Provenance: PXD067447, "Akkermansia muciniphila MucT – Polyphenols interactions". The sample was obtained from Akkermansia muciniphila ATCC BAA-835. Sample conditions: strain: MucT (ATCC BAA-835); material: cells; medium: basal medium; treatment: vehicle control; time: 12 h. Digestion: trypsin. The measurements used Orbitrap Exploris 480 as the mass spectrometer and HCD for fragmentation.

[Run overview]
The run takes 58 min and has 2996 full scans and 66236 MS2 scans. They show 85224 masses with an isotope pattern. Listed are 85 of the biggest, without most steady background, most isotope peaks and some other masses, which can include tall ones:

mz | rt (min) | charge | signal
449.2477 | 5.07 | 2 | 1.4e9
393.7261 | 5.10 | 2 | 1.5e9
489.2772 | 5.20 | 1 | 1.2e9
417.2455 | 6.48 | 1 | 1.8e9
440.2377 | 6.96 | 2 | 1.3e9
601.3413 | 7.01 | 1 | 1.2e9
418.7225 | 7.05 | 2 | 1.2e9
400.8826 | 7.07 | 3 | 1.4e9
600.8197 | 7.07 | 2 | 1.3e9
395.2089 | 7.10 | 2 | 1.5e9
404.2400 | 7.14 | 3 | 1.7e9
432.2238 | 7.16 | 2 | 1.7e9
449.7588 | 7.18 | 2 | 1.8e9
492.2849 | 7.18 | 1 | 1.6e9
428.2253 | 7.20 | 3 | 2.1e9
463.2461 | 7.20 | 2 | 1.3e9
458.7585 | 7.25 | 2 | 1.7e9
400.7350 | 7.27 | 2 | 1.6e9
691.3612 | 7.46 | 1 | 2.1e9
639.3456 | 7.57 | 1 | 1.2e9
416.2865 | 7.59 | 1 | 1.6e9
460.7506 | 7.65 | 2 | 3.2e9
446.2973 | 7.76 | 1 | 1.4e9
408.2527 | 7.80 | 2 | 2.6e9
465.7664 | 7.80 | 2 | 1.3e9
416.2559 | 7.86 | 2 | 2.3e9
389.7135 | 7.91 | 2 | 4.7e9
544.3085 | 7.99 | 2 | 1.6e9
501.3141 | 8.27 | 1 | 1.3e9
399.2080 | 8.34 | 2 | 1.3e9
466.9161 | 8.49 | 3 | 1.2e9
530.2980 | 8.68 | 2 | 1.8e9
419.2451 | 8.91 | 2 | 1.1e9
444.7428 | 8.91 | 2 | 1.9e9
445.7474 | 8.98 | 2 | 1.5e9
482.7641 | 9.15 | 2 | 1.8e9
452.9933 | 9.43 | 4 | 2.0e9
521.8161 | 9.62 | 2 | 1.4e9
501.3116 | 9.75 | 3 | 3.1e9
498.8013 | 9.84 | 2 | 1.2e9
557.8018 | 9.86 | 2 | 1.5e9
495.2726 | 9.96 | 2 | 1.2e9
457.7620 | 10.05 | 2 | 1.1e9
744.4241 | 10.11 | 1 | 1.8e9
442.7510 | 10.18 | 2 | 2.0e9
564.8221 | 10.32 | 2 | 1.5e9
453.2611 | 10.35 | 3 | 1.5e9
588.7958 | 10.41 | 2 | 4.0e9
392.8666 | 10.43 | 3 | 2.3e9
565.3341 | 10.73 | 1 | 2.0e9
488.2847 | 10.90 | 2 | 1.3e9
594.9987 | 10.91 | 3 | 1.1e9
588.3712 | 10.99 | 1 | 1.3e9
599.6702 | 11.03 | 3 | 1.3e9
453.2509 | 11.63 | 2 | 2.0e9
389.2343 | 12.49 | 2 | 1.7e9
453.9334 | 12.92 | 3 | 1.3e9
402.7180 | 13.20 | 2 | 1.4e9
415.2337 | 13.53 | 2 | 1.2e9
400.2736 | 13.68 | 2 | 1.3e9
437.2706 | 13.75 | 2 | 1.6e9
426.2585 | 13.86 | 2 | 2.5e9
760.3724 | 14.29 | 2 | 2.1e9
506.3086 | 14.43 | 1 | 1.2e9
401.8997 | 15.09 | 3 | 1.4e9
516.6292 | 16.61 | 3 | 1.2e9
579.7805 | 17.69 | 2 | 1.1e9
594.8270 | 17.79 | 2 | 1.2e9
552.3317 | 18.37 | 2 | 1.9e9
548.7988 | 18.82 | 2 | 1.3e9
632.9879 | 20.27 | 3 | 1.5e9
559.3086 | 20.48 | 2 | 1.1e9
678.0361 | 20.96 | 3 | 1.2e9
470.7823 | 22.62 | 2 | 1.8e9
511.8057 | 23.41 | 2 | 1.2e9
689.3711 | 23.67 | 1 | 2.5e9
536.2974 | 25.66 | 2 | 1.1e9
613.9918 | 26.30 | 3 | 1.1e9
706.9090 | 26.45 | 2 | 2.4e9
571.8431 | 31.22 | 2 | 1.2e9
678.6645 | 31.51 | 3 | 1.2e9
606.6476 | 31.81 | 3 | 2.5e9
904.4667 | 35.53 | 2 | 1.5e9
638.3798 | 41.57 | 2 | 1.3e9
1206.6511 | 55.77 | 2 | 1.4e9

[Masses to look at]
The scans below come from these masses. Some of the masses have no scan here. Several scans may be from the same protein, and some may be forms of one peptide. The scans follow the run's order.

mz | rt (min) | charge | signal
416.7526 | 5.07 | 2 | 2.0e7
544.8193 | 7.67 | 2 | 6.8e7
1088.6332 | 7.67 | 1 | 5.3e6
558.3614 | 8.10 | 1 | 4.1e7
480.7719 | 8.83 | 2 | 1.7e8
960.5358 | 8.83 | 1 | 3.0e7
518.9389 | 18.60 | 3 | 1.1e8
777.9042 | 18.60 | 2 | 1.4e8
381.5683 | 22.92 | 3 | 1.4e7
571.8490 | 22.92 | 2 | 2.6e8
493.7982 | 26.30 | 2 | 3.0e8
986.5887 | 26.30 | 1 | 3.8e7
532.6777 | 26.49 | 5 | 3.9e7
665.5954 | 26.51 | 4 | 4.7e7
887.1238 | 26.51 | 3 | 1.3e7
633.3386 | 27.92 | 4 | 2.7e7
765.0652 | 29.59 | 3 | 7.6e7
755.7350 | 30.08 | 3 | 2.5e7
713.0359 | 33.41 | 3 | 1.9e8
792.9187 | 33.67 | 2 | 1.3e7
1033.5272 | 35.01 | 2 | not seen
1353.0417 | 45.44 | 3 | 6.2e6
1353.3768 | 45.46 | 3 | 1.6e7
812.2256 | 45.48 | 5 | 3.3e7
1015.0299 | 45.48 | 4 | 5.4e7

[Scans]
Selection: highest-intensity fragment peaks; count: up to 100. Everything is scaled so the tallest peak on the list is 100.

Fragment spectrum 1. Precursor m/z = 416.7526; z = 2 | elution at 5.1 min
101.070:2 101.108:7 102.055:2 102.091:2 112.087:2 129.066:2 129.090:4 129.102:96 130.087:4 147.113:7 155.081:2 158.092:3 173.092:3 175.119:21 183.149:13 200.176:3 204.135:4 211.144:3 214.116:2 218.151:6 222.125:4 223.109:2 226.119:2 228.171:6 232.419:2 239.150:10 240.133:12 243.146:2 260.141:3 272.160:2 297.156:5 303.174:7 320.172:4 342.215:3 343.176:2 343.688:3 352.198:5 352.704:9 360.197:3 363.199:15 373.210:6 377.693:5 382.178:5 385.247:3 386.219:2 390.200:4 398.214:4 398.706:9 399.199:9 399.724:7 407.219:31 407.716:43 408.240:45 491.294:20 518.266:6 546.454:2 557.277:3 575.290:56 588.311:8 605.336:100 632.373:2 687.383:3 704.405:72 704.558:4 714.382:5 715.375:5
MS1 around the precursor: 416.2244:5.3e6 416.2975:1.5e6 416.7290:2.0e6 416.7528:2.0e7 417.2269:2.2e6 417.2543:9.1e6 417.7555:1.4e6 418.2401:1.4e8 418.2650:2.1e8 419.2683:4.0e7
Likeliest peptide: KVNKSTR
ID confidence: almost certain, 99%
From: Large ribosomal subunit protein uL4 (rplD, B2UMT9)
Marked peaks: 101.108: a1, 112.087: imm(R-NH3), 158.092: y1-NH3, 175.119: y1, 200.176: a2, 211.144: b2-NH3, 214.116: VN internal, 228.171: b2, 243.146: NK internal, 303.174: y5^2, 342.215: b3, 352.704: y6^2, 363.199: y3, 408.240: prec-NH3^2, 491.294: y4, 588.311: y5-NH3, 605.336: y5, 687.383: y6-NH3, 704.405: y6

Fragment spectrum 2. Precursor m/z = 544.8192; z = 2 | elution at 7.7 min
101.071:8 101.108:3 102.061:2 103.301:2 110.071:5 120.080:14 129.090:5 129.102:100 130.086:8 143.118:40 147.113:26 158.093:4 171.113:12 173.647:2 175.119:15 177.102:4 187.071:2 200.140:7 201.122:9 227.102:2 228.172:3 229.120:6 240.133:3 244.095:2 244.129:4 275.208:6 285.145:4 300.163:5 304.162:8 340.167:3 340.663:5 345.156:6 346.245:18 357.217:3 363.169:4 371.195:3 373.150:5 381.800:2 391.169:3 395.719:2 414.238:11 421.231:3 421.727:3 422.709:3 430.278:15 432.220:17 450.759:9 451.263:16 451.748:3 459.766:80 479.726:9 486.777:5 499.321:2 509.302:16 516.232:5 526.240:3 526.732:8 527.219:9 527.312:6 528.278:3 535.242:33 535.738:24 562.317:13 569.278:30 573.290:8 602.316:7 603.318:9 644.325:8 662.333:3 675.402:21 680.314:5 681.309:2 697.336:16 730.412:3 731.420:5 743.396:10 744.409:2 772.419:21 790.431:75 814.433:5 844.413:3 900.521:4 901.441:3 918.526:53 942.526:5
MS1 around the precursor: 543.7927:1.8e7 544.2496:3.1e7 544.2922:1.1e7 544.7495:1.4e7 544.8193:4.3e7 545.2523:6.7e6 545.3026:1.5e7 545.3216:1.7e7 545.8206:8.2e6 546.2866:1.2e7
Likeliest peptide: AVKDLTDAKK
ID confidence: almost certain, 99%
From: Large ribosomal subunit protein uL4 (rplD, B2UMT9)
Marked peaks: 101.108: imm(K), 129.102: y1-H2O, 130.086: y1-NH3, 143.118: a2, 147.113: y1, 171.113: b2, 200.140: AK internal, 201.122: DL-CO internal, 228.172: VK internal, 229.120: DL internal, 244.129: KD internal, 275.208: y2, 346.245: y3, 395.719: y7^2, 414.238: b4, 450.759: y8-H2O^2, 459.766: y8^2, 509.302: y9^2, 562.317: y5, 675.402: y6, 743.396: b7, 772.419: y7-H2O, 790.431: y7, 814.433: b8, 900.521: y8-H2O, 918.526: y8, 942.526: b9
Further peaks fit a co-eluting peptide: EGGFQHQER, charge 2, m/z 544.25; its peaks: 175.119: y1, 187.071: b2, 244.095: b3, 304.162: y2, 432.220: y3, 569.278: y4, 697.336: y5

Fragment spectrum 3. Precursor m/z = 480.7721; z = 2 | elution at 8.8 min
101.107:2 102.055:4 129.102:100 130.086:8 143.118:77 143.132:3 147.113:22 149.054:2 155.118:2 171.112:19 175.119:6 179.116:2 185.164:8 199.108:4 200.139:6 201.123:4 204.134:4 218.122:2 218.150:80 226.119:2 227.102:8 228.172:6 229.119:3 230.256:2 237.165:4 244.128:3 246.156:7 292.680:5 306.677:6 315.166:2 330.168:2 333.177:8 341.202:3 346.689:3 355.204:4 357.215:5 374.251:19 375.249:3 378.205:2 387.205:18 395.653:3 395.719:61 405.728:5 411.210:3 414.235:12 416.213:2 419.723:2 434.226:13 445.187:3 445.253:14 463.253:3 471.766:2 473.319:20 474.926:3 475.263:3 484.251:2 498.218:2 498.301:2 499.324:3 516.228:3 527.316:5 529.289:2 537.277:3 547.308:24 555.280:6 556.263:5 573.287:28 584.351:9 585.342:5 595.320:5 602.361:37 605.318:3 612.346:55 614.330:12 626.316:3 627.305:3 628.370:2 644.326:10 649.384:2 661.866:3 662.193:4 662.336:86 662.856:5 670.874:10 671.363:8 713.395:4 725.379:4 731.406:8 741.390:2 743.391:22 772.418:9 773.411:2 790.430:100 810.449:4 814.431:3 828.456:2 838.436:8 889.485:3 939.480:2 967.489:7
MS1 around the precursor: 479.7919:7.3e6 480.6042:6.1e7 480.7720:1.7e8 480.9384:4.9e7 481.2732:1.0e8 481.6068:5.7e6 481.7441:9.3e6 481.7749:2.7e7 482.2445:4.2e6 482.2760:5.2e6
Compared with scan 2, this peptide measures about 128.09 Da lighter. Shared peaks include scan 2's b2, b4, b7, b8 and y1. Shifted by that mass: scan 2's y3 to 218.150 (y2 here), y5 to 434.226 (y4 here), y6 to 547.308 (y5 here), y7 to 662.336 (y6 here), y8 to 790.430 (y7 here).
Likeliest peptide: AVKDLTDAK
ID confidence: almost certain, 99%
From: Large ribosomal subunit protein uL4 (rplD, B2UMT9)
Marked peaks: 101.107: imm(K), 129.102: y1-H2O, 130.086: y1-NH3, 143.118: a2, 147.113: y1, 171.112: b2, 199.108: b4-NH3^2, 200.139: y2-H2O, 201.123: y2-NH3, 218.150: y2, 228.172: VK internal, 229.119: DL internal, 244.128: KD internal, 315.166: y3-H2O, 330.168: DLT internal, 333.177: y3, 357.215: KDL internal, 387.205: y7-NH3^2, 395.719: y7^2, 414.235: b4, 416.213: y4-H2O, 434.226: y4, 445.253: y8^2, 471.766: prec-H2O^2, 499.324: a5, 527.316: b5, 547.308: y5, 628.370: b6, 644.326: y6-H2O, 662.336: y6, 725.379: b7-H2O, 743.391: b7, 772.418: y7-H2O, 790.430: y7, 814.431: b8
Further peaks fit a co-eluting peptide: VIRENPEEVKAR, charge 3, m/z 480.60; its peaks: 175.119: y1, 246.156: y2, 374.251: y3, 473.319: y4, 498.301: b4, 602.361: y5, 612.346: b5, 731.406: y6, 828.456: y7, 838.436: b7, 967.489: b8

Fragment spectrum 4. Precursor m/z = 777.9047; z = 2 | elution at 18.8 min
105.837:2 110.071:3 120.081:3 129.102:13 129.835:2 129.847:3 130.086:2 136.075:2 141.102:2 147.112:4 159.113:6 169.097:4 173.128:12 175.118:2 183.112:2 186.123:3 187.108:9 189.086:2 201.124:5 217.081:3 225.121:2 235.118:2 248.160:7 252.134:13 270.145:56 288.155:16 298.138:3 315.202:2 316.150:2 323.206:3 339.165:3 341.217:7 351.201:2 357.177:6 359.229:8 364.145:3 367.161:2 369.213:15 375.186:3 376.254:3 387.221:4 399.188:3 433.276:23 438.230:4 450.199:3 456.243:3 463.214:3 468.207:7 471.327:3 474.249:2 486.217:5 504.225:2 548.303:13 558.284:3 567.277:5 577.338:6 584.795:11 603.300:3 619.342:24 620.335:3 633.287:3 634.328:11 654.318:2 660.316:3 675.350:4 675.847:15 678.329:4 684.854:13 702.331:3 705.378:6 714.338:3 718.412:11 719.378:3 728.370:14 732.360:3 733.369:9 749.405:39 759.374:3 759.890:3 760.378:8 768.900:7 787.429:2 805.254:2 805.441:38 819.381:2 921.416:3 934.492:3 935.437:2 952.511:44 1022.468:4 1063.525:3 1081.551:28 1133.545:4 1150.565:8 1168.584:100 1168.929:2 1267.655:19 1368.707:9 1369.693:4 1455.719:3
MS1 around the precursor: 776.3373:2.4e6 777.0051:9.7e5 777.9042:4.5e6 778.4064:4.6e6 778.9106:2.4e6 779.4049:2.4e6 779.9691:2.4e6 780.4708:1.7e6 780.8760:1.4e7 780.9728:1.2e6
Likeliest peptide: VSTVSEFSVADGKTK
ID confidence: almost certain, 99%
From: Large ribosomal subunit protein uL4 (rplD, B2UMT9)
Marked peaks: 120.081: imm(F), 129.102: y1-H2O, 130.086: y1-NH3, 147.112: y1, 159.113: a2, 169.097: b2-H2O, 173.128: TV-CO internal, 183.112: TV-H2O internal, 186.123: GK internal, 187.108: b2, 189.086: ST internal, 201.124: TV internal, 217.081: SE internal, 248.160: y2, 270.145: b3-H2O, 288.155: b3, 298.138: VSE-H2O internal, 316.150: VSE internal, 351.201: y7-NH3^2, 359.229: y3-NH3, 369.213: b4-H2O, 375.186: STVS internal, 376.254: y3, 387.221: b4, 433.276: y4, 456.243: b5-H2O, 474.249: b5, 548.303: y5, 584.795: y11^2, 603.300: b6, 619.342: y6, 634.328: y12^2, 654.318: b13^2, 675.847: y13-H2O^2, 684.854: y13^2, 718.412: y7, 728.370: y14^2, 732.360: b7-H2O, 768.900: prec-H2O^2, 787.429: y8-H2O, 805.441: y8, 819.381: b8-H2O, 934.492: y9-H2O, 952.511: y9, 1081.551: y10, 1150.565: y11-H2O, 1168.584: y11, 1267.655: y12, 1368.707: y13, 1455.719: y14

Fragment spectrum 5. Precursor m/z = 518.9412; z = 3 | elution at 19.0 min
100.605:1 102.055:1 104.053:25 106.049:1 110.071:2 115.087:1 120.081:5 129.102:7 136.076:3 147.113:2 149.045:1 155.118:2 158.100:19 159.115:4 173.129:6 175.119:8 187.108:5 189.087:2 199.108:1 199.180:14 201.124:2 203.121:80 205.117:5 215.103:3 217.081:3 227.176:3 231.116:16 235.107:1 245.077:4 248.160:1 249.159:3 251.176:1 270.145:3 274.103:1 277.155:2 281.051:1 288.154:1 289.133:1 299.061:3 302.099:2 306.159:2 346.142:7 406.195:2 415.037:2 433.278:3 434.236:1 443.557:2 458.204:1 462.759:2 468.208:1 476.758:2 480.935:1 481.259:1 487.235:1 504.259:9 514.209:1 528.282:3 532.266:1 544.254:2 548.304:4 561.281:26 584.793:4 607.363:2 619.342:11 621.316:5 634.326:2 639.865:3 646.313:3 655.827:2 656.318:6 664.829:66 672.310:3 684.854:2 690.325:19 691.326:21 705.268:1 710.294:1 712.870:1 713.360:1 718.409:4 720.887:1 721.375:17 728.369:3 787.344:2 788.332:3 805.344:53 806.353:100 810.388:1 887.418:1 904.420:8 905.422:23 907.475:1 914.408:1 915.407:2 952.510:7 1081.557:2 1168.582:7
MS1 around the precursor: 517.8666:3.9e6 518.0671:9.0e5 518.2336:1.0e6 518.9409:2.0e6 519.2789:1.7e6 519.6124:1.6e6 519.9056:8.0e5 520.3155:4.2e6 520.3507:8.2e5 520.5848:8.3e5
Same neutral mass as scan 4, in a different charge state and at about the same time. The peaks in common include scan 4's y7, y9, y10, y11, y11^2, y12^2, y13^2 and y14^2.
Likeliest peptide: VSTVSEFSVADGKTK
ID confidence: highly likely, 90%
From: Large ribosomal subunit protein uL4 (rplD, B2UMT9)
Marked peaks: 102.055: imm(E), 120.081: imm(F), 129.102: y1-H2O, 147.113: y1, 159.115: a2, 187.108: b2, 248.160: y2, 270.145: b3-H2O, 288.154: b3, 433.278: y4, 476.758: y9^2, 548.304: y5, 584.793: y11^2, 619.342: y6, 634.326: y12^2, 684.854: y13^2, 718.409: y7, 728.369: y14^2, 952.510: y9, 1081.557: y10, 1168.582: y11

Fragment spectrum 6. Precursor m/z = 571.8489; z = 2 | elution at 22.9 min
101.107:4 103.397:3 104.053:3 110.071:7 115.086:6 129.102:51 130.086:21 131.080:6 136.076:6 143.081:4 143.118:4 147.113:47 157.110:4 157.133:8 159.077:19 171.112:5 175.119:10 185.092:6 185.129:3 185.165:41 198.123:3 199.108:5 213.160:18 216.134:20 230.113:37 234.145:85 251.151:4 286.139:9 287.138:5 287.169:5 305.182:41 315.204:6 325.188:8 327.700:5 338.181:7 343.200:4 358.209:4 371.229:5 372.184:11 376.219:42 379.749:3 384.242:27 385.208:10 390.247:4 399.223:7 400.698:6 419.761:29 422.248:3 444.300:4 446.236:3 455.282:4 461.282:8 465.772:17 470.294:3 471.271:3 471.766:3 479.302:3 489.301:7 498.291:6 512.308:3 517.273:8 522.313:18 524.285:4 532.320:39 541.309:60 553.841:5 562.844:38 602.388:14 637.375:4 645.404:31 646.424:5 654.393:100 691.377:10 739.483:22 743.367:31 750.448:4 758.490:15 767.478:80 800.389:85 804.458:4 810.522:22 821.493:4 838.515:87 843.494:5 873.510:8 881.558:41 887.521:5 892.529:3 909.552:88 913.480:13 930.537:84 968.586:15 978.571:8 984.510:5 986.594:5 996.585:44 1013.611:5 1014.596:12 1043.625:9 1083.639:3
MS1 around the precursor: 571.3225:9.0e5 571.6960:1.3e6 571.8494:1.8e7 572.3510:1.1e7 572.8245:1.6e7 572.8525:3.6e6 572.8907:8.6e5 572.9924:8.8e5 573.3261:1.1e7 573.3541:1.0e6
Likeliest peptide: RVLGDLIAASK
ID confidence: almost certain, 99%
From: Large ribosomal subunit protein uL4 (rplD, B2UMT9)
Marked peaks: 101.107: imm(K), 115.086: AA-CO internal, 129.102: y1-H2O, 130.086: y1-NH3, 131.080: AS-CO internal, 143.081: AA internal, 143.118: LG-CO internal, 147.113: y1, 157.133: IA-CO internal, 159.077: AS internal, 171.112: LG internal, 185.129: IA internal, 185.165: VL-CO internal, 213.160: VL internal, 216.134: y2-H2O, 230.113: AAS internal, 234.145: y2, 286.139: LGD internal, 287.169: y3-H2O, 305.182: y3, 327.700: b6^2, 343.200: IAAS internal, 358.209: y4-H2O, 376.219: y4, 384.242: b7^2, 385.208: VLGD internal, 399.223: LGDL internal, 419.761: b8^2, 455.282: b9^2, 489.301: y5, 524.285: b5-NH3, 541.309: b5, 562.844: prec-H2O^2, 602.388: y6, 654.393: b6, 739.483: a7, 750.448: b7-NH3, 767.478: b7, 810.522: a8, 821.493: b8-NH3, 838.515: b8, 881.558: a9, 887.521: y9, 892.529: b9-NH3, 909.552: b9, 968.586: y10-H2O, 978.571: b10-H2O, 986.594: y10, 996.585: b10

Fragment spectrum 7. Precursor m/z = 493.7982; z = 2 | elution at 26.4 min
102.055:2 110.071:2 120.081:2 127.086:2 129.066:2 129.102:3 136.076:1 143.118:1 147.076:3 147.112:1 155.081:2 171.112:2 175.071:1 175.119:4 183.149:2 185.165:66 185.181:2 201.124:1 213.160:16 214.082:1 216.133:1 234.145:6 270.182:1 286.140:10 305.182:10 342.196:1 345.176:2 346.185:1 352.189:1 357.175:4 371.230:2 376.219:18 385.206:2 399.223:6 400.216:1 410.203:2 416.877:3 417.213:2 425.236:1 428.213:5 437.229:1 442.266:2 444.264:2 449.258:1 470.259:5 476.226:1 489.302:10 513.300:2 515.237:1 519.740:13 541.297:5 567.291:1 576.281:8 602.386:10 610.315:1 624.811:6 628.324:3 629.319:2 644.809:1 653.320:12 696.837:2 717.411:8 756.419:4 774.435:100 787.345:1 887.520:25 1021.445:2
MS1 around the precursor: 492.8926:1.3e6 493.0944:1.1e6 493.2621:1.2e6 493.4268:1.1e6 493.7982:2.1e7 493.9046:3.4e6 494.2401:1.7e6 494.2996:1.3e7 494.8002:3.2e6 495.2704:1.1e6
Against scan 6, the neutral mass is about 156.10 Da lighter. Recurring here: that scan's y1, y2, y3, y4, y5, y6 and y9. Moved by the same mass: that scan's b5 to 385.206 (b4 here).
Likeliest peptide: VLGDLIAASK
ID confidence: almost certain, 99%
From: Large ribosomal subunit protein uL4 (rplD, B2UMT9)
Marked peaks: 129.102: y1-H2O, 143.118: LG-CO internal, 147.112: y1, 171.112: LG internal, 185.165: a2, 213.160: b2, 216.133: y2-H2O, 234.145: y2, 270.182: b3, 286.140: LGD internal, 305.182: y3, 376.219: y4, 385.206: b4, 399.223: LGDL internal, 444.264: y9^2, 489.302: y5, 602.386: y6, 717.411: y7, 756.419: y8-H2O, 774.435: y8, 887.520: y9

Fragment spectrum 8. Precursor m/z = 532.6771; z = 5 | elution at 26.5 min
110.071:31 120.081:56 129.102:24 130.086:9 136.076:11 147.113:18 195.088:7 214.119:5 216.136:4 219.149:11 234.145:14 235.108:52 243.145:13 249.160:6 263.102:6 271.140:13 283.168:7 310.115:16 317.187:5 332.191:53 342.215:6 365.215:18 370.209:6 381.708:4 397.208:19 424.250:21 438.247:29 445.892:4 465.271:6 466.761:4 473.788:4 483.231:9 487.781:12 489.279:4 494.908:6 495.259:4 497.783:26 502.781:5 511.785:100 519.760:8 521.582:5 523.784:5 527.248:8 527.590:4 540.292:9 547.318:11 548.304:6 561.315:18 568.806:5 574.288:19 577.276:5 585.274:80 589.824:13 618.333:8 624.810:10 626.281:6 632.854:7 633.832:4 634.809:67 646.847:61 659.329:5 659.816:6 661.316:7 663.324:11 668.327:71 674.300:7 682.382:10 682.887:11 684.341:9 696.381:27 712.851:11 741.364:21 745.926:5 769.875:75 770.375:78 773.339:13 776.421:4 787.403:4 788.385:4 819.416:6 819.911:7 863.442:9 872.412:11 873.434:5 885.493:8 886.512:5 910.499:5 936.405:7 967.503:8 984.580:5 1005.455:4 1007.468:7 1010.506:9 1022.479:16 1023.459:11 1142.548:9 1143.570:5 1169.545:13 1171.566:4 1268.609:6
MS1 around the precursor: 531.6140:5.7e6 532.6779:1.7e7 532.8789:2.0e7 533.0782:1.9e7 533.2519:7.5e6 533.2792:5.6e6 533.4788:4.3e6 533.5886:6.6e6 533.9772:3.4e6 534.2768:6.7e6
Likeliest peptide: HGDKRAPIFVGGGVVFGPRPCDYSK
ID confidence: almost certain, 99%
From: Large ribosomal subunit protein uL4 (rplD, B2UMT9)
Marked peaks: 110.071: imm(H), 120.081: imm(F), 129.102: y1-H2O, 130.086: y1-NH3, 136.076: imm(Y), 147.113: y1, 195.088: b2, 214.119: VGG internal, 216.136: y2-H2O, 234.145: y2, 271.140: VGGG internal, 310.115: b3, 381.708: b7^2, 397.208: y3, 438.247: b8^2, 483.231: y8^2, 511.785: b9^2, 561.315: b10^2, 585.274: y10^2, 589.824: b11^2, 618.333: b12^2, 634.809: y11^2, 646.847: b13^2, 682.382: b20^3, 684.341: y12^2, 696.381: b14^2, 712.851: y13^2, 741.364: y14^2, 769.875: y15^2, 770.375: y15^2 iso1, 819.416: y16^2, 819.911: y16^2 iso1, 1005.455: y9-NH3, 1022.479: y9, 1169.545: y10, 1268.609: y11

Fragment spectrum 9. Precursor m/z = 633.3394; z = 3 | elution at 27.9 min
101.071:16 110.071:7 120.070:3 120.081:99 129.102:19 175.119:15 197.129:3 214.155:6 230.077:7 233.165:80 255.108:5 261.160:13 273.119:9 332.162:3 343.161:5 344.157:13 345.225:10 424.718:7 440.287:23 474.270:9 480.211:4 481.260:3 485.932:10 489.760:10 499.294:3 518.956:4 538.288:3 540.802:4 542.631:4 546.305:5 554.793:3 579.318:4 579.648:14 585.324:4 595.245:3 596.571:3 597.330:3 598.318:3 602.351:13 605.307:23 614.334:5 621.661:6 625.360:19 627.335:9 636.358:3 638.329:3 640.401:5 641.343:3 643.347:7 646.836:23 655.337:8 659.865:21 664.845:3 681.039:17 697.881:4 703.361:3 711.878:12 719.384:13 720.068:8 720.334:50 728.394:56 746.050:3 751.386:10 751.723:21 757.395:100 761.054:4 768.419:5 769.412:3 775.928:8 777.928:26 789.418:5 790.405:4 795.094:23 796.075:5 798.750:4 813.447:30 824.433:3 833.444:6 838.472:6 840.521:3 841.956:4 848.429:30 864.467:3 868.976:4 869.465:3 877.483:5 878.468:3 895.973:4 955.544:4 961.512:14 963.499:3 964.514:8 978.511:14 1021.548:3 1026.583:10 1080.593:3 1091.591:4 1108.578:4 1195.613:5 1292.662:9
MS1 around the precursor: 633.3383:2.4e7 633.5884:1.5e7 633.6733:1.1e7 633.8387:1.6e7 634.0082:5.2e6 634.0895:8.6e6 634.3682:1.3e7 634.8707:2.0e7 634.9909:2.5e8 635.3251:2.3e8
Likeliest peptide: GSQAVHDLIVAYQANRR
ID confidence: almost certain, 99%
From: Large ribosomal subunit protein uL4 (rplD, B2UMT9)
Marked peaks: 101.071: imm(Q), 110.071: imm(H), 175.119: y1, 255.108: b3-H2O, 273.119: b3, 344.157: b4, 542.631: y14^3, 585.324: y15^3, 602.351: y10^2, 614.334: y16^3, 627.335: prec-H2O^3, 659.865: y11^2, 719.384: y12-H2O^2, 728.394: y12^2, 769.412: y13-NH3^2, 777.928: y13^2, 813.447: y14^2, 877.483: y15^2, 1091.591: b11
Further peaks fit a co-eluting peptide: FINDLHDRVKPSFLKDMEAVR, charge 4, m/z 633.34; its peaks: 261.160: b2, 345.225: y3, 474.270: y4, 605.307: y5, 720.334: y6, 848.429: y7, 961.512: y8, 1108.578: y9, 1195.613: y10, 1292.662: y11

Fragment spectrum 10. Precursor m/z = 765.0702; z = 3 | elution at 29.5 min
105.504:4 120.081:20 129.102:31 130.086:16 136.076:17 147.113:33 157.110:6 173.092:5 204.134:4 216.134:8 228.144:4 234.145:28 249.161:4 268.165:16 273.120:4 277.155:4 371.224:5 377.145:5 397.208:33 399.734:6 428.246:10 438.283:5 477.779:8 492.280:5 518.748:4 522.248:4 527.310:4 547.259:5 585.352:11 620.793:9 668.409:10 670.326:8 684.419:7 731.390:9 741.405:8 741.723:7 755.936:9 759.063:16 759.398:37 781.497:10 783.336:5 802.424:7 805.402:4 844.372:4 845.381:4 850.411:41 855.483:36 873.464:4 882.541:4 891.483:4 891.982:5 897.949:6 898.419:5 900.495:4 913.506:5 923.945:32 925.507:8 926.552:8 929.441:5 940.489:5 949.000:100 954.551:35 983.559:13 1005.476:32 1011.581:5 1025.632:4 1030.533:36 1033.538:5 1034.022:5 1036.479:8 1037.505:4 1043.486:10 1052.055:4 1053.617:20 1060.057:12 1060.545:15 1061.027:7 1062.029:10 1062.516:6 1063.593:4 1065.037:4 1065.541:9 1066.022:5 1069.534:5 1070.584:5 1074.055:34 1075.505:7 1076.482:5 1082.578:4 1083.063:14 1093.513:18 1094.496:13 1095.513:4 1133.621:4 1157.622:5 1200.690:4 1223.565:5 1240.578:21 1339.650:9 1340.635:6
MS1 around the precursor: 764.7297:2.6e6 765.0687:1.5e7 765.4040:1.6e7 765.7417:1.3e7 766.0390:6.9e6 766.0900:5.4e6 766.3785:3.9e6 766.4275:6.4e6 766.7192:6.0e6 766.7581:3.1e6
Relative to scan 8, this peptide measures about 366.16 Da lighter. Shared peaks include that scan's y1, y2 and y3.
Likeliest peptide: RAPIFVGGGVVFGPRPC[+71.0371]DYSK
ID confidence: more likely than not, 75%
From: Large ribosomal subunit protein uL4 (rplD, B2UMT9), if the peptide is right
Marked peaks: 120.081: imm(F), 129.102: y1-H2O, 130.086: y1-NH3, 136.076: imm(Y), 147.113: y1, 216.134: y2-H2O, 228.144: b2, 234.145: y2, 371.224: b7^2, 397.208: y3, 399.734: b8^2, 428.246: b9^2, 438.283: b4, 477.779: b10^2, 518.748: y8^2, 527.310: b11^2, 547.259: y9^2, 585.352: b5, 620.793: y10^2, 670.326: y11^2, 684.419: b6, 755.936: b15^2, 759.063: prec-H2O^3, 759.398: prec-NH3^3, 783.336: y6, 805.402: y15^2, 855.483: b9, 891.483: b17^2, 891.982: b17^2 iso1, 926.552: a10, 940.489: b18-NH3^2, 949.000: b18^2, 954.551: b10, 1025.632: a11, 1030.533: b19^2, 1033.538: y19^2, 1036.479: y8, 1053.617: b11, 1060.545: y20-NH3^2, 1065.037: b20-H2O^2, 1065.541: b20-NH3^2, 1074.055: b20^2, 1075.505: y9-H2O, 1076.482: y9-NH3, 1093.513: y9, 1200.690: b12, 1223.565: y10-NH3, 1240.578: y10, 1339.650: y11

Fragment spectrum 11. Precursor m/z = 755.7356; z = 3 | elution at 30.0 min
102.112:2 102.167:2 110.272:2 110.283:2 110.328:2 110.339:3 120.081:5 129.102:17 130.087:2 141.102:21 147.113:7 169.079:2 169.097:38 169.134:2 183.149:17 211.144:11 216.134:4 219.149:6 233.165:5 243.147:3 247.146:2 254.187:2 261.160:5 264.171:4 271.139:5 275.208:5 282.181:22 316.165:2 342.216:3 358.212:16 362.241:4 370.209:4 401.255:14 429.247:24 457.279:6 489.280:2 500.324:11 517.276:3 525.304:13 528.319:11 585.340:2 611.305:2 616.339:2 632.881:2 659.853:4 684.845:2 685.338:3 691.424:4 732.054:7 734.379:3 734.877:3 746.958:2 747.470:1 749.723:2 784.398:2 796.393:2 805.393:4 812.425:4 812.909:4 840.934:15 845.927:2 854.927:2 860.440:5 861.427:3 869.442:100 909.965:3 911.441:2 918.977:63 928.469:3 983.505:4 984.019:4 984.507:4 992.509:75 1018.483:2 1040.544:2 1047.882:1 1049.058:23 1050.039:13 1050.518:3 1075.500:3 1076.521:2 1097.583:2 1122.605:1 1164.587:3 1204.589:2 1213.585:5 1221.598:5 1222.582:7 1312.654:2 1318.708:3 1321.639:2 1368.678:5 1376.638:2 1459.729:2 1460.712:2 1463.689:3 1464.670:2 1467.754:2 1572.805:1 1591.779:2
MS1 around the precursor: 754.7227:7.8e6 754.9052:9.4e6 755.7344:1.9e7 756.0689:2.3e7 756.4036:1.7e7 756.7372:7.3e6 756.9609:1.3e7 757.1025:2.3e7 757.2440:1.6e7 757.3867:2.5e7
Likeliest peptide: APIFVGGGVVFGPRPC[+71.0371]DYSKK
ID confidence: more likely than not, 70%
From: Large ribosomal subunit protein uL4 (rplD, B2UMT9), if the peptide is right
Marked peaks: 120.081: imm(F), 129.102: y1-H2O, 130.087: y1-NH3, 141.102: a2, 147.113: y1, 169.097: b2, 183.149: PI-CO internal, 211.144: PI internal, 216.134: SK internal, 219.149: FV-CO internal, 233.165: IF-CO internal, 247.146: FV internal, 254.187: a3, 261.160: IF internal, 264.171: b3-H2O, 271.139: VGGG internal, 275.208: y2, 282.181: b3, 358.212: PIF internal, 362.241: y3, 401.255: a4, 429.247: b4, 457.279: PIFV internal, 500.324: a5, 525.304: y4, 528.319: b5, 585.340: b6, 611.305: y10^2, 684.845: y11^2, 732.054: y20^3, 734.379: y12^2, 734.877: y12^2 iso1, 749.723: prec-H2O^3, 812.425: y14^2, 840.934: y15^2, 860.440: y16-H2O^2, 869.442: y16^2, 909.965: y17-H2O^2, 911.441: y7, 918.977: y17^2, 983.505: y18-H2O^2, 992.509: y18^2, 1040.544: y19-NH3^2, 1049.058: y19^2, 1050.518: y8-NH3, 1097.583: y20^2, 1164.587: y9, 1204.589: y10-NH3, 1221.598: y10, 1368.678: y11, 1467.754: y12

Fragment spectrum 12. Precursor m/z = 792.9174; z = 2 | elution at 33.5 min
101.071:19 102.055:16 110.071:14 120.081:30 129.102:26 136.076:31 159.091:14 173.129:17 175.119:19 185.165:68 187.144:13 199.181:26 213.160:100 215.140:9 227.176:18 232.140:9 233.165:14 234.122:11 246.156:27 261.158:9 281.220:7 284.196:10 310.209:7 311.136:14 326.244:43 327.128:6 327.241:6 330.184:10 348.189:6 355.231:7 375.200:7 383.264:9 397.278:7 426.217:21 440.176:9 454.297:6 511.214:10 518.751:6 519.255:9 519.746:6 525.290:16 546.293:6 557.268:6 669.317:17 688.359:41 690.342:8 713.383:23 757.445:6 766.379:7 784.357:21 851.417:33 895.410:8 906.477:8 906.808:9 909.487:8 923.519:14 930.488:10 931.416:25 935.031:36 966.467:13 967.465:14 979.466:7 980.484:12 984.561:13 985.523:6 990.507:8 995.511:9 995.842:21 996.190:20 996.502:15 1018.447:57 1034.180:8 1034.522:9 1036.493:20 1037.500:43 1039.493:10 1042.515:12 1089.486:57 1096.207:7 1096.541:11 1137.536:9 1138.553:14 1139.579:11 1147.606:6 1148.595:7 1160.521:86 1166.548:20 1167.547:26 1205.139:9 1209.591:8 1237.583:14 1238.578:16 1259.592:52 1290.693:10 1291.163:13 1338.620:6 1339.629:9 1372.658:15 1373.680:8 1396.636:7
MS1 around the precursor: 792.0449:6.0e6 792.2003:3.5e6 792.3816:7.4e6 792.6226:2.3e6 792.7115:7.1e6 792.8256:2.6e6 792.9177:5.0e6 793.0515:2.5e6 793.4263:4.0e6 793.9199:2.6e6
Likeliest peptide: VLIVAASFDETTYR
ID confidence: almost certain, 99%
From: Large ribosomal subunit protein uL4 (rplD, B2UMT9)
Marked peaks: 102.055: imm(E), 120.081: imm(F), 136.076: imm(Y), 175.119: y1, 185.165: a2, 213.160: b2, 284.196: IVA internal, 326.244: b3, 355.231: IVAA internal, 397.278: LIVA internal, 669.317: y5, 931.416: y7, 1018.447: y8, 1089.486: y9, 1160.521: y10, 1259.592: y11

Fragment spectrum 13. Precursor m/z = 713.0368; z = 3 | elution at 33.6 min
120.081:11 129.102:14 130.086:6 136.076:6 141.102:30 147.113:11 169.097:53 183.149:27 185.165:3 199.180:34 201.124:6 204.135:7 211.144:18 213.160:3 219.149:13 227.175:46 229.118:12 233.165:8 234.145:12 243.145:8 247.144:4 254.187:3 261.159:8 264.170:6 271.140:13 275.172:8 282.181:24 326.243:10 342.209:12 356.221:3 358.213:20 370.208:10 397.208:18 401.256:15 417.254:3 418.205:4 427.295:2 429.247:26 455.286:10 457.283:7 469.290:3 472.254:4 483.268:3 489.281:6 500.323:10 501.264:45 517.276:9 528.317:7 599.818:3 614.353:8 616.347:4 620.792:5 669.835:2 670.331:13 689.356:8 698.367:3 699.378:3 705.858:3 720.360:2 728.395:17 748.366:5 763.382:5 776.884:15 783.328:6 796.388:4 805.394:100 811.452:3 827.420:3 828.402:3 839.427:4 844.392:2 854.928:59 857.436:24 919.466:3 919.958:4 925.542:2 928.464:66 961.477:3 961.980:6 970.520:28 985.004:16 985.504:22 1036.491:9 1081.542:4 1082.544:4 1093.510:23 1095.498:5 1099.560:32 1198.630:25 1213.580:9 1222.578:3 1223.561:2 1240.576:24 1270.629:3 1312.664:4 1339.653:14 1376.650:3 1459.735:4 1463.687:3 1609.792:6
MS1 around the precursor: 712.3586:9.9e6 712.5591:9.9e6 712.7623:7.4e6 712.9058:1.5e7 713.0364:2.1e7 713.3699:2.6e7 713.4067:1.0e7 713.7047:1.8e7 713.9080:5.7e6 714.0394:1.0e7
Against scan 8, this peptide measures about 522.26 Da lighter. The peaks in common include scan 8's y1, y2 and y3.
Likeliest peptide: APIFVGGGVVFGPRPC[+71.0371]DYSK
ID confidence: more likely than not, 70%
From: Large ribosomal subunit protein uL4 (rplD, B2UMT9), if the peptide is right
Marked peaks: 120.081: imm(F), 129.102: y1-H2O, 130.086: y1-NH3, 136.076: imm(Y), 141.102: a2, 147.113: y1, 169.097: b2, 183.149: PI-CO internal, 211.144: PI internal, 219.149: FV-CO internal, 233.165: IF-CO internal, 234.145: y2, 247.144: FV internal, 254.187: a3, 261.159: IF internal, 264.170: b3-H2O, 271.140: VGGG internal, 282.181: b3, 358.213: PIF internal, 397.208: y3, 401.256: a4, 429.247: b4, 457.283: PIFV internal, 500.323: a5, 528.317: b5, 620.792: y10^2, 670.331: y11^2, 689.356: y19^3, 699.378: b8, 748.366: y13^2, 776.884: y14^2, 783.328: y6, 796.388: y15-H2O^2, 805.394: y15^2, 854.928: y16^2, 919.466: y17-H2O^2, 919.958: y17-NH3^2, 928.464: y17^2, 985.004: y18^2, 985.504: y18^2 iso1, 1036.491: y8, 1093.510: y9, 1222.578: y10-H2O, 1223.561: y10-NH3, 1240.576: y10, 1339.653: y11, 1609.792: y15

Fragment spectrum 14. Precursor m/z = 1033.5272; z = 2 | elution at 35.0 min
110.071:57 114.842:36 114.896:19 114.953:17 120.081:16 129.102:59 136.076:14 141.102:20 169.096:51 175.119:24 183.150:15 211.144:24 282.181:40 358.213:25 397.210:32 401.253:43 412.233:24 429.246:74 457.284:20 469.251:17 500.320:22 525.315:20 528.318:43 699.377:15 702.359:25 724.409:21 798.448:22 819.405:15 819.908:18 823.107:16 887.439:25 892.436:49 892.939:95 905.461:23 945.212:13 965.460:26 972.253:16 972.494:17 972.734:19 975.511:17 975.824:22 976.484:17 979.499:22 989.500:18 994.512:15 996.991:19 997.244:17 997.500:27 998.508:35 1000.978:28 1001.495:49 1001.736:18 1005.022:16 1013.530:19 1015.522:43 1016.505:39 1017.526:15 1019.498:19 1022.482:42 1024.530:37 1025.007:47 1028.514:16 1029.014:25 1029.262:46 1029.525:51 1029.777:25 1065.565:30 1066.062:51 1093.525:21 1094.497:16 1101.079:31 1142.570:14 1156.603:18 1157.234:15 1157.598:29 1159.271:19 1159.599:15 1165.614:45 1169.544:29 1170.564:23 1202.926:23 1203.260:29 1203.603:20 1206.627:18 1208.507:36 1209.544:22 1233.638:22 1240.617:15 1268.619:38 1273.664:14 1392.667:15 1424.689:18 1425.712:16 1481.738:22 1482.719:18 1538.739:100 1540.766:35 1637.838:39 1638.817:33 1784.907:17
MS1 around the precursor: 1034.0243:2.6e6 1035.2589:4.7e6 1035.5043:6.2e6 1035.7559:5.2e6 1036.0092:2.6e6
Against scan 8, this peptide measures about 593.31 Da lighter. Recurring here: scan 8's y3, y9, y10, y11 and y16^2.
Likeliest peptide: APIFVGGGVVFGPRPCDYSK
ID confidence: almost certain, 99%
From: Large ribosomal subunit protein uL4 (rplD, B2UMT9)
Marked peaks: 120.081: imm(F), 129.102: y1-H2O, 136.076: imm(Y), 141.102: a2, 169.096: b2, 282.181: b3, 358.213: PIF internal, 397.210: y3, 401.253: a4, 429.246: b4, 457.284: PIFV internal, 500.320: a5, 528.318: b5, 699.377: b8, 798.448: b9, 819.405: y16^2, 819.908: y16^2 iso1, 892.939: y17^2, 965.460: y8, 989.500: y19-NH3^2, 1022.482: y9, 1024.530: prec-H2O^2, 1025.007: prec-NH3^2, 1169.544: y10, 1268.619: y11, 1424.689: y13, 1481.738: y14, 1538.739: y15, 1637.838: y16, 1784.907: y17

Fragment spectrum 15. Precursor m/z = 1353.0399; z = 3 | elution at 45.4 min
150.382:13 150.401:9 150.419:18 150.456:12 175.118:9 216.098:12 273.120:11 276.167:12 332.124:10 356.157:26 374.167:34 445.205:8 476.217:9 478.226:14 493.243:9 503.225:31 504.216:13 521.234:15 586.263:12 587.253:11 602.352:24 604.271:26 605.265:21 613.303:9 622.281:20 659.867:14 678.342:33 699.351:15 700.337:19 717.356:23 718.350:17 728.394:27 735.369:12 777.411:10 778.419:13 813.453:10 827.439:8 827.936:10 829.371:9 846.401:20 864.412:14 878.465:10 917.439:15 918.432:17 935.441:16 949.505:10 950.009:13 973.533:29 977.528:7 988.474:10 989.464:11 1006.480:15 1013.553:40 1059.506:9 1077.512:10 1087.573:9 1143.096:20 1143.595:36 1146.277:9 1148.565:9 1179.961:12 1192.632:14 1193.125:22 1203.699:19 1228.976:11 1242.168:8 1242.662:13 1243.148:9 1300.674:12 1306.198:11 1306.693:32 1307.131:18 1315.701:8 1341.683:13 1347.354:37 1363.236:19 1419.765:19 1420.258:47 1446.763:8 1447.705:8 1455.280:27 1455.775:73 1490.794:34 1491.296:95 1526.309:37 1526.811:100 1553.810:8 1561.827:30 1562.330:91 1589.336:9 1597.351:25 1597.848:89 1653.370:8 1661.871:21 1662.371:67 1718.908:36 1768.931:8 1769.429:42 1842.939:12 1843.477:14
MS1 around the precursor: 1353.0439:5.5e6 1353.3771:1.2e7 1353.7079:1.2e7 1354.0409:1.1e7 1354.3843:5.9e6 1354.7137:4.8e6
Compared with scan 9, this peptide measures about 2159.10 Da heavier. Shared peaks include that scan's y1, y10^2, y11^2, y12^2 and y14^2.
Likeliest peptide: SANTFTLEAAAAANIQVVGSDKGSQAVHDLIVAYQANRR
ID confidence: almost certain, 99%
From: Large ribosomal subunit protein uL4 (rplD, B2UMT9)
Marked peaks: 175.118: y1, 216.098: NT internal, 273.120: b3, 356.157: b4-H2O, 374.167: b4, 493.243: a5, 503.225: b5-H2O, 504.216: b5-NH3, 521.234: b5, 602.352: y10^2, 604.271: b6-H2O, 605.265: b6-NH3, 622.281: b6, 659.867: y11^2, 717.356: b7-H2O, 718.350: b7-NH3, 728.394: y12^2, 735.369: b7, 813.453: y14^2, 846.401: b8-H2O, 864.412: b8, 878.465: y7, 917.439: b9-H2O, 918.432: b9-NH3, 935.441: b9, 949.505: y17^2, 950.009: y17^2 iso1, 977.528: y8, 988.474: b10-H2O, 989.464: b10-NH3, 1006.480: b10, 1013.553: y18^2, 1059.506: b11-H2O, 1077.512: b11, 1143.096: y21^2, 1143.595: y21^2 iso1, 1148.565: b12, 1192.632: y22^2, 1193.125: y22^2 iso1, 1203.699: y10, 1242.168: y23^2, 1242.662: y23^2 iso1, 1306.198: y24^2, 1306.693: y24^2 iso1, 1347.354: prec-NH3^3, 1419.765: y26^2, 1420.258: y26^2 iso1, 1446.763: y27-NH3^2, 1455.280: y27^2, 1455.775: y12, 1490.794: y28^2, 1491.296: y28^2 iso1, 1526.309: y29^2, 1526.811: y29^2 iso1, 1561.827: y30^2, 1562.330: y30^2 iso1, 1597.351: y31^2, 1597.848: y31^2 iso1, 1653.370: y32-NH3^2, 1661.871: y32^2, 1662.371: y32^2 iso1, 1768.931: y34^2

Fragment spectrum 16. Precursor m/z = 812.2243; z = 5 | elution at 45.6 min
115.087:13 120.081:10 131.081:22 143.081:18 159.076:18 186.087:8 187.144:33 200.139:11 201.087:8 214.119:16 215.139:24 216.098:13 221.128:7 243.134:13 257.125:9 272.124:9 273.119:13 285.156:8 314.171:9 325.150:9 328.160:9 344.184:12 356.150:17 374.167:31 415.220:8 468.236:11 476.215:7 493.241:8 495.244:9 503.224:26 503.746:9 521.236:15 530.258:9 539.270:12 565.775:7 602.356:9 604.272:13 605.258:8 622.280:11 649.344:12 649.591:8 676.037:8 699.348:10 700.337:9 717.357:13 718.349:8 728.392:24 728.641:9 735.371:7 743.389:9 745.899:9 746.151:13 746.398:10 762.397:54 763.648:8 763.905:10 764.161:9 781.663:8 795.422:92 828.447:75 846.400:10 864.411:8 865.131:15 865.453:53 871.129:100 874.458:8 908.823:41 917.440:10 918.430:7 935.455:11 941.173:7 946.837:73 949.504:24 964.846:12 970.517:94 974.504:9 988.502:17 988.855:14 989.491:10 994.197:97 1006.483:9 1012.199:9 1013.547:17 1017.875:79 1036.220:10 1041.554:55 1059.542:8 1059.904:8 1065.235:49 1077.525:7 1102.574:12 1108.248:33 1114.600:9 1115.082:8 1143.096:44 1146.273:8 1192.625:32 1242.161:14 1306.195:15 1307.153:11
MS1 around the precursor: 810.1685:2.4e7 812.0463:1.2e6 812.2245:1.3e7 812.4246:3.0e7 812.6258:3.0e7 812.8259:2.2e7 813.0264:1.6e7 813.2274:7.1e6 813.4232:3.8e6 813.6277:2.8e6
The same neutral mass as scan 15, at another charge and at about the same time. Recurring here: that scan's y10^2, y12^2, y17^2, y18^2, y21^2, y22^2, y23^2 and y24^2.
Likeliest peptide: SANTFTLEAAAAANIQVVGSDKGSQAVHDLIVAYQANRR
ID confidence: almost certain, 99%
From: Large ribosomal subunit protein uL4 (rplD, B2UMT9)
Marked peaks: 115.087: AA-CO internal, 120.081: imm(F), 131.081: a2, 143.081: AA internal, 159.076: b2, 186.087: AN internal, 187.144: TL-CO internal, 201.087: EA internal, 214.119: AAA internal, 215.139: TL internal, 216.098: NT internal, 243.134: LE internal, 257.125: AAN internal, 272.124: EAA internal, 273.119: b3, 285.156: AAAA internal, 314.171: y5-NH3^2, 328.160: AAAN internal, 344.184: TLE internal, 374.167: b4, 415.220: TLEA internal, 493.241: a5, 503.224: b5-H2O, 521.236: b5, 602.356: y10^2, 604.272: b6-H2O, 605.258: b6-NH3, 622.280: b6, 676.037: y18^3, 717.357: b7-H2O, 718.349: b7-NH3, 728.392: y12^2, 735.371: b7, 743.389: y20^3, 762.397: y21^3, 795.422: y22^3, 828.447: y23^3, 846.400: b8-H2O, 864.411: b8, 871.129: y24^3, 908.823: y25^3, 917.440: b9-H2O, 918.430: b9-NH3, 935.455: b9, 946.837: y26^3, 949.504: y17^2, 970.517: y27^3, 994.197: y28^3, 1006.483: b10, 1013.547: y18^2, 1017.875: y29^3, 1041.554: y30^3, 1065.235: y31^3, 1077.525: b11, 1108.248: y32^3, 1143.096: y21^2, 1192.625: y22^2, 1242.161: y23^2, 1306.195: y24^2

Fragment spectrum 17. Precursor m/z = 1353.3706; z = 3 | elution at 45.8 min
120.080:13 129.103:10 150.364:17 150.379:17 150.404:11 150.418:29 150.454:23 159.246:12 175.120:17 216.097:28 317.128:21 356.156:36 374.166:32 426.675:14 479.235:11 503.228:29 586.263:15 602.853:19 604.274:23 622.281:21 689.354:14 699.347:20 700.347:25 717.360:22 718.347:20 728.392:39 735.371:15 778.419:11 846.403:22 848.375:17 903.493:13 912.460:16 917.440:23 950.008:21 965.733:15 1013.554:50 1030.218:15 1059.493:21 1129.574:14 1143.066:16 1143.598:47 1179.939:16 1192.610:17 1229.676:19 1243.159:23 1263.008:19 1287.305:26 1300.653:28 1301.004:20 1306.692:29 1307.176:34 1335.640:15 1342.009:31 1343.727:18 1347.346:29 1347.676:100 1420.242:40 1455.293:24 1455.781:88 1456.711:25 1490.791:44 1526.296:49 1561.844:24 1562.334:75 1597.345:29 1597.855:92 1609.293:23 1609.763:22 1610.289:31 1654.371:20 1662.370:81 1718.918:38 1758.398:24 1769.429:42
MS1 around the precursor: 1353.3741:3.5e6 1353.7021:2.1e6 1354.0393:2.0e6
Likeliest peptide: SANTFTLEAAAAANIQVVGSDKGSQAVHDLIVAYQ[+0.9840]ANRR
ID confidence: about even, 40%
Close rivals: SANTFTLEAAAAANIQVVGSDKGSQAVHDLIVAYQAN[+0.9840]RR, less likely, 25%; SANTFTLEAAAAANIQVVGSDKGSQ[+0.9840]AVHDLIVAYQANRR, less likely, 10%
Localization is not certain.
From: Large ribosomal subunit protein uL4 (rplD, B2UMT9), if the peptide is right
Marked peaks, taking the likeliest candidate: 120.080: imm(F), 175.120: y1, 216.097: NT internal, 356.156: b4-H2O, 374.166: b4, 503.228: b5-H2O, 602.853: y10^2, 604.274: b6-H2O, 622.281: b6, 717.360: b7-H2O, 718.347: b7-NH3, 735.371: b7, 778.419: y13^2, 846.403: b8-H2O, 917.440: b9-H2O, 950.008: y17^2, 1059.493: b11-H2O, 1143.598: y21^2, 1306.692: y24^2, 1347.346: prec-H2O^3, 1347.676: prec-NH3^3, 1420.242: y26^2, 1455.781: y27^2, 1562.334: y30^2, 1597.855: y31^2, 1662.370: y32^2, 1718.918: y33^2, 1769.429: y34^2

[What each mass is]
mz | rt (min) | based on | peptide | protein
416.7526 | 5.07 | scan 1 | KVNKSTR | rplD
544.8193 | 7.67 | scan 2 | AVKDLTDAKK | rplD
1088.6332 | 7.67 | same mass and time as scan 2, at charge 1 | AVKDLTDAKK | rplD
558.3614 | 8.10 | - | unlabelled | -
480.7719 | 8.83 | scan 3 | AVKDLTDAK | rplD
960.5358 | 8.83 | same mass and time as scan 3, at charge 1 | AVKDLTDAK | rplD
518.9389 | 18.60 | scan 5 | VSTVSEFSVADGKTK | rplD
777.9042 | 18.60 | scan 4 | VSTVSEFSVADGKTK | rplD
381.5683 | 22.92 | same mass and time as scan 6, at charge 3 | RVLGDLIAASK | rplD
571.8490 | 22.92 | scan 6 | RVLGDLIAASK | rplD
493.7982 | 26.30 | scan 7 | VLGDLIAASK | rplD
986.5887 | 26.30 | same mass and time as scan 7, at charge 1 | VLGDLIAASK | rplD
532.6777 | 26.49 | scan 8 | HGDKRAPIFVGGGVVFGPRPCDYSK | rplD
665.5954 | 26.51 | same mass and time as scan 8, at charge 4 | HGDKRAPIFVGGGVVFGPRPCDYSK | rplD
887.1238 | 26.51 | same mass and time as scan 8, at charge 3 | HGDKRAPIFVGGGVVFGPRPCDYSK | rplD
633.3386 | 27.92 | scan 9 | GSQAVHDLIVAYQANRR | rplD
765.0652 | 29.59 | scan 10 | RAPIFVGGGVVFGPRPC[+71.0371]DYSK (uncertain) | rplD, if the peptide is right
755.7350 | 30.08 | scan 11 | APIFVGGGVVFGPRPC[+71.0371]DYSKK (uncertain) | rplD, if the peptide is right
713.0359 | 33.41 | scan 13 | APIFVGGGVVFGPRPC[+71.0371]DYSK (uncertain) | rplD, if the peptide is right
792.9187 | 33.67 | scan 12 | VLIVAASFDETTYR | rplD
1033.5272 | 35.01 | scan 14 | APIFVGGGVVFGPRPCDYSK | rplD
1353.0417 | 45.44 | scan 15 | SANTFTLEAAAAANIQVVGSDKGSQAVHDLIVAYQANRR | rplD
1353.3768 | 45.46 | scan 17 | SANTFTLEAAAAANIQVVGSDKGSQAVHDLIVAYQ[+0.9840]ANRR (only a guess) | rplD, if the peptide is right
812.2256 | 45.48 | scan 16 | SANTFTLEAAAAANIQVVGSDKGSQAVHDLIVAYQANRR | rplD
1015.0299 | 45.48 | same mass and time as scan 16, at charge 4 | SANTFTLEAAAAANIQVVGSDKGSQAVHDLIVAYQANRR | rplD

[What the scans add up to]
- Scans 1, 2, 3, 4, 5, 6, 7, 8, 9, 12, 14, 15 and 16: 11 peptides of Large ribosomal subunit protein uL4 (rplD, B2UMT9). These scans cover residues 2-40, 70-101, 107-132 and 137-160 of its 202 residues. Scans 10, 11, 13 and 17 may belong here too.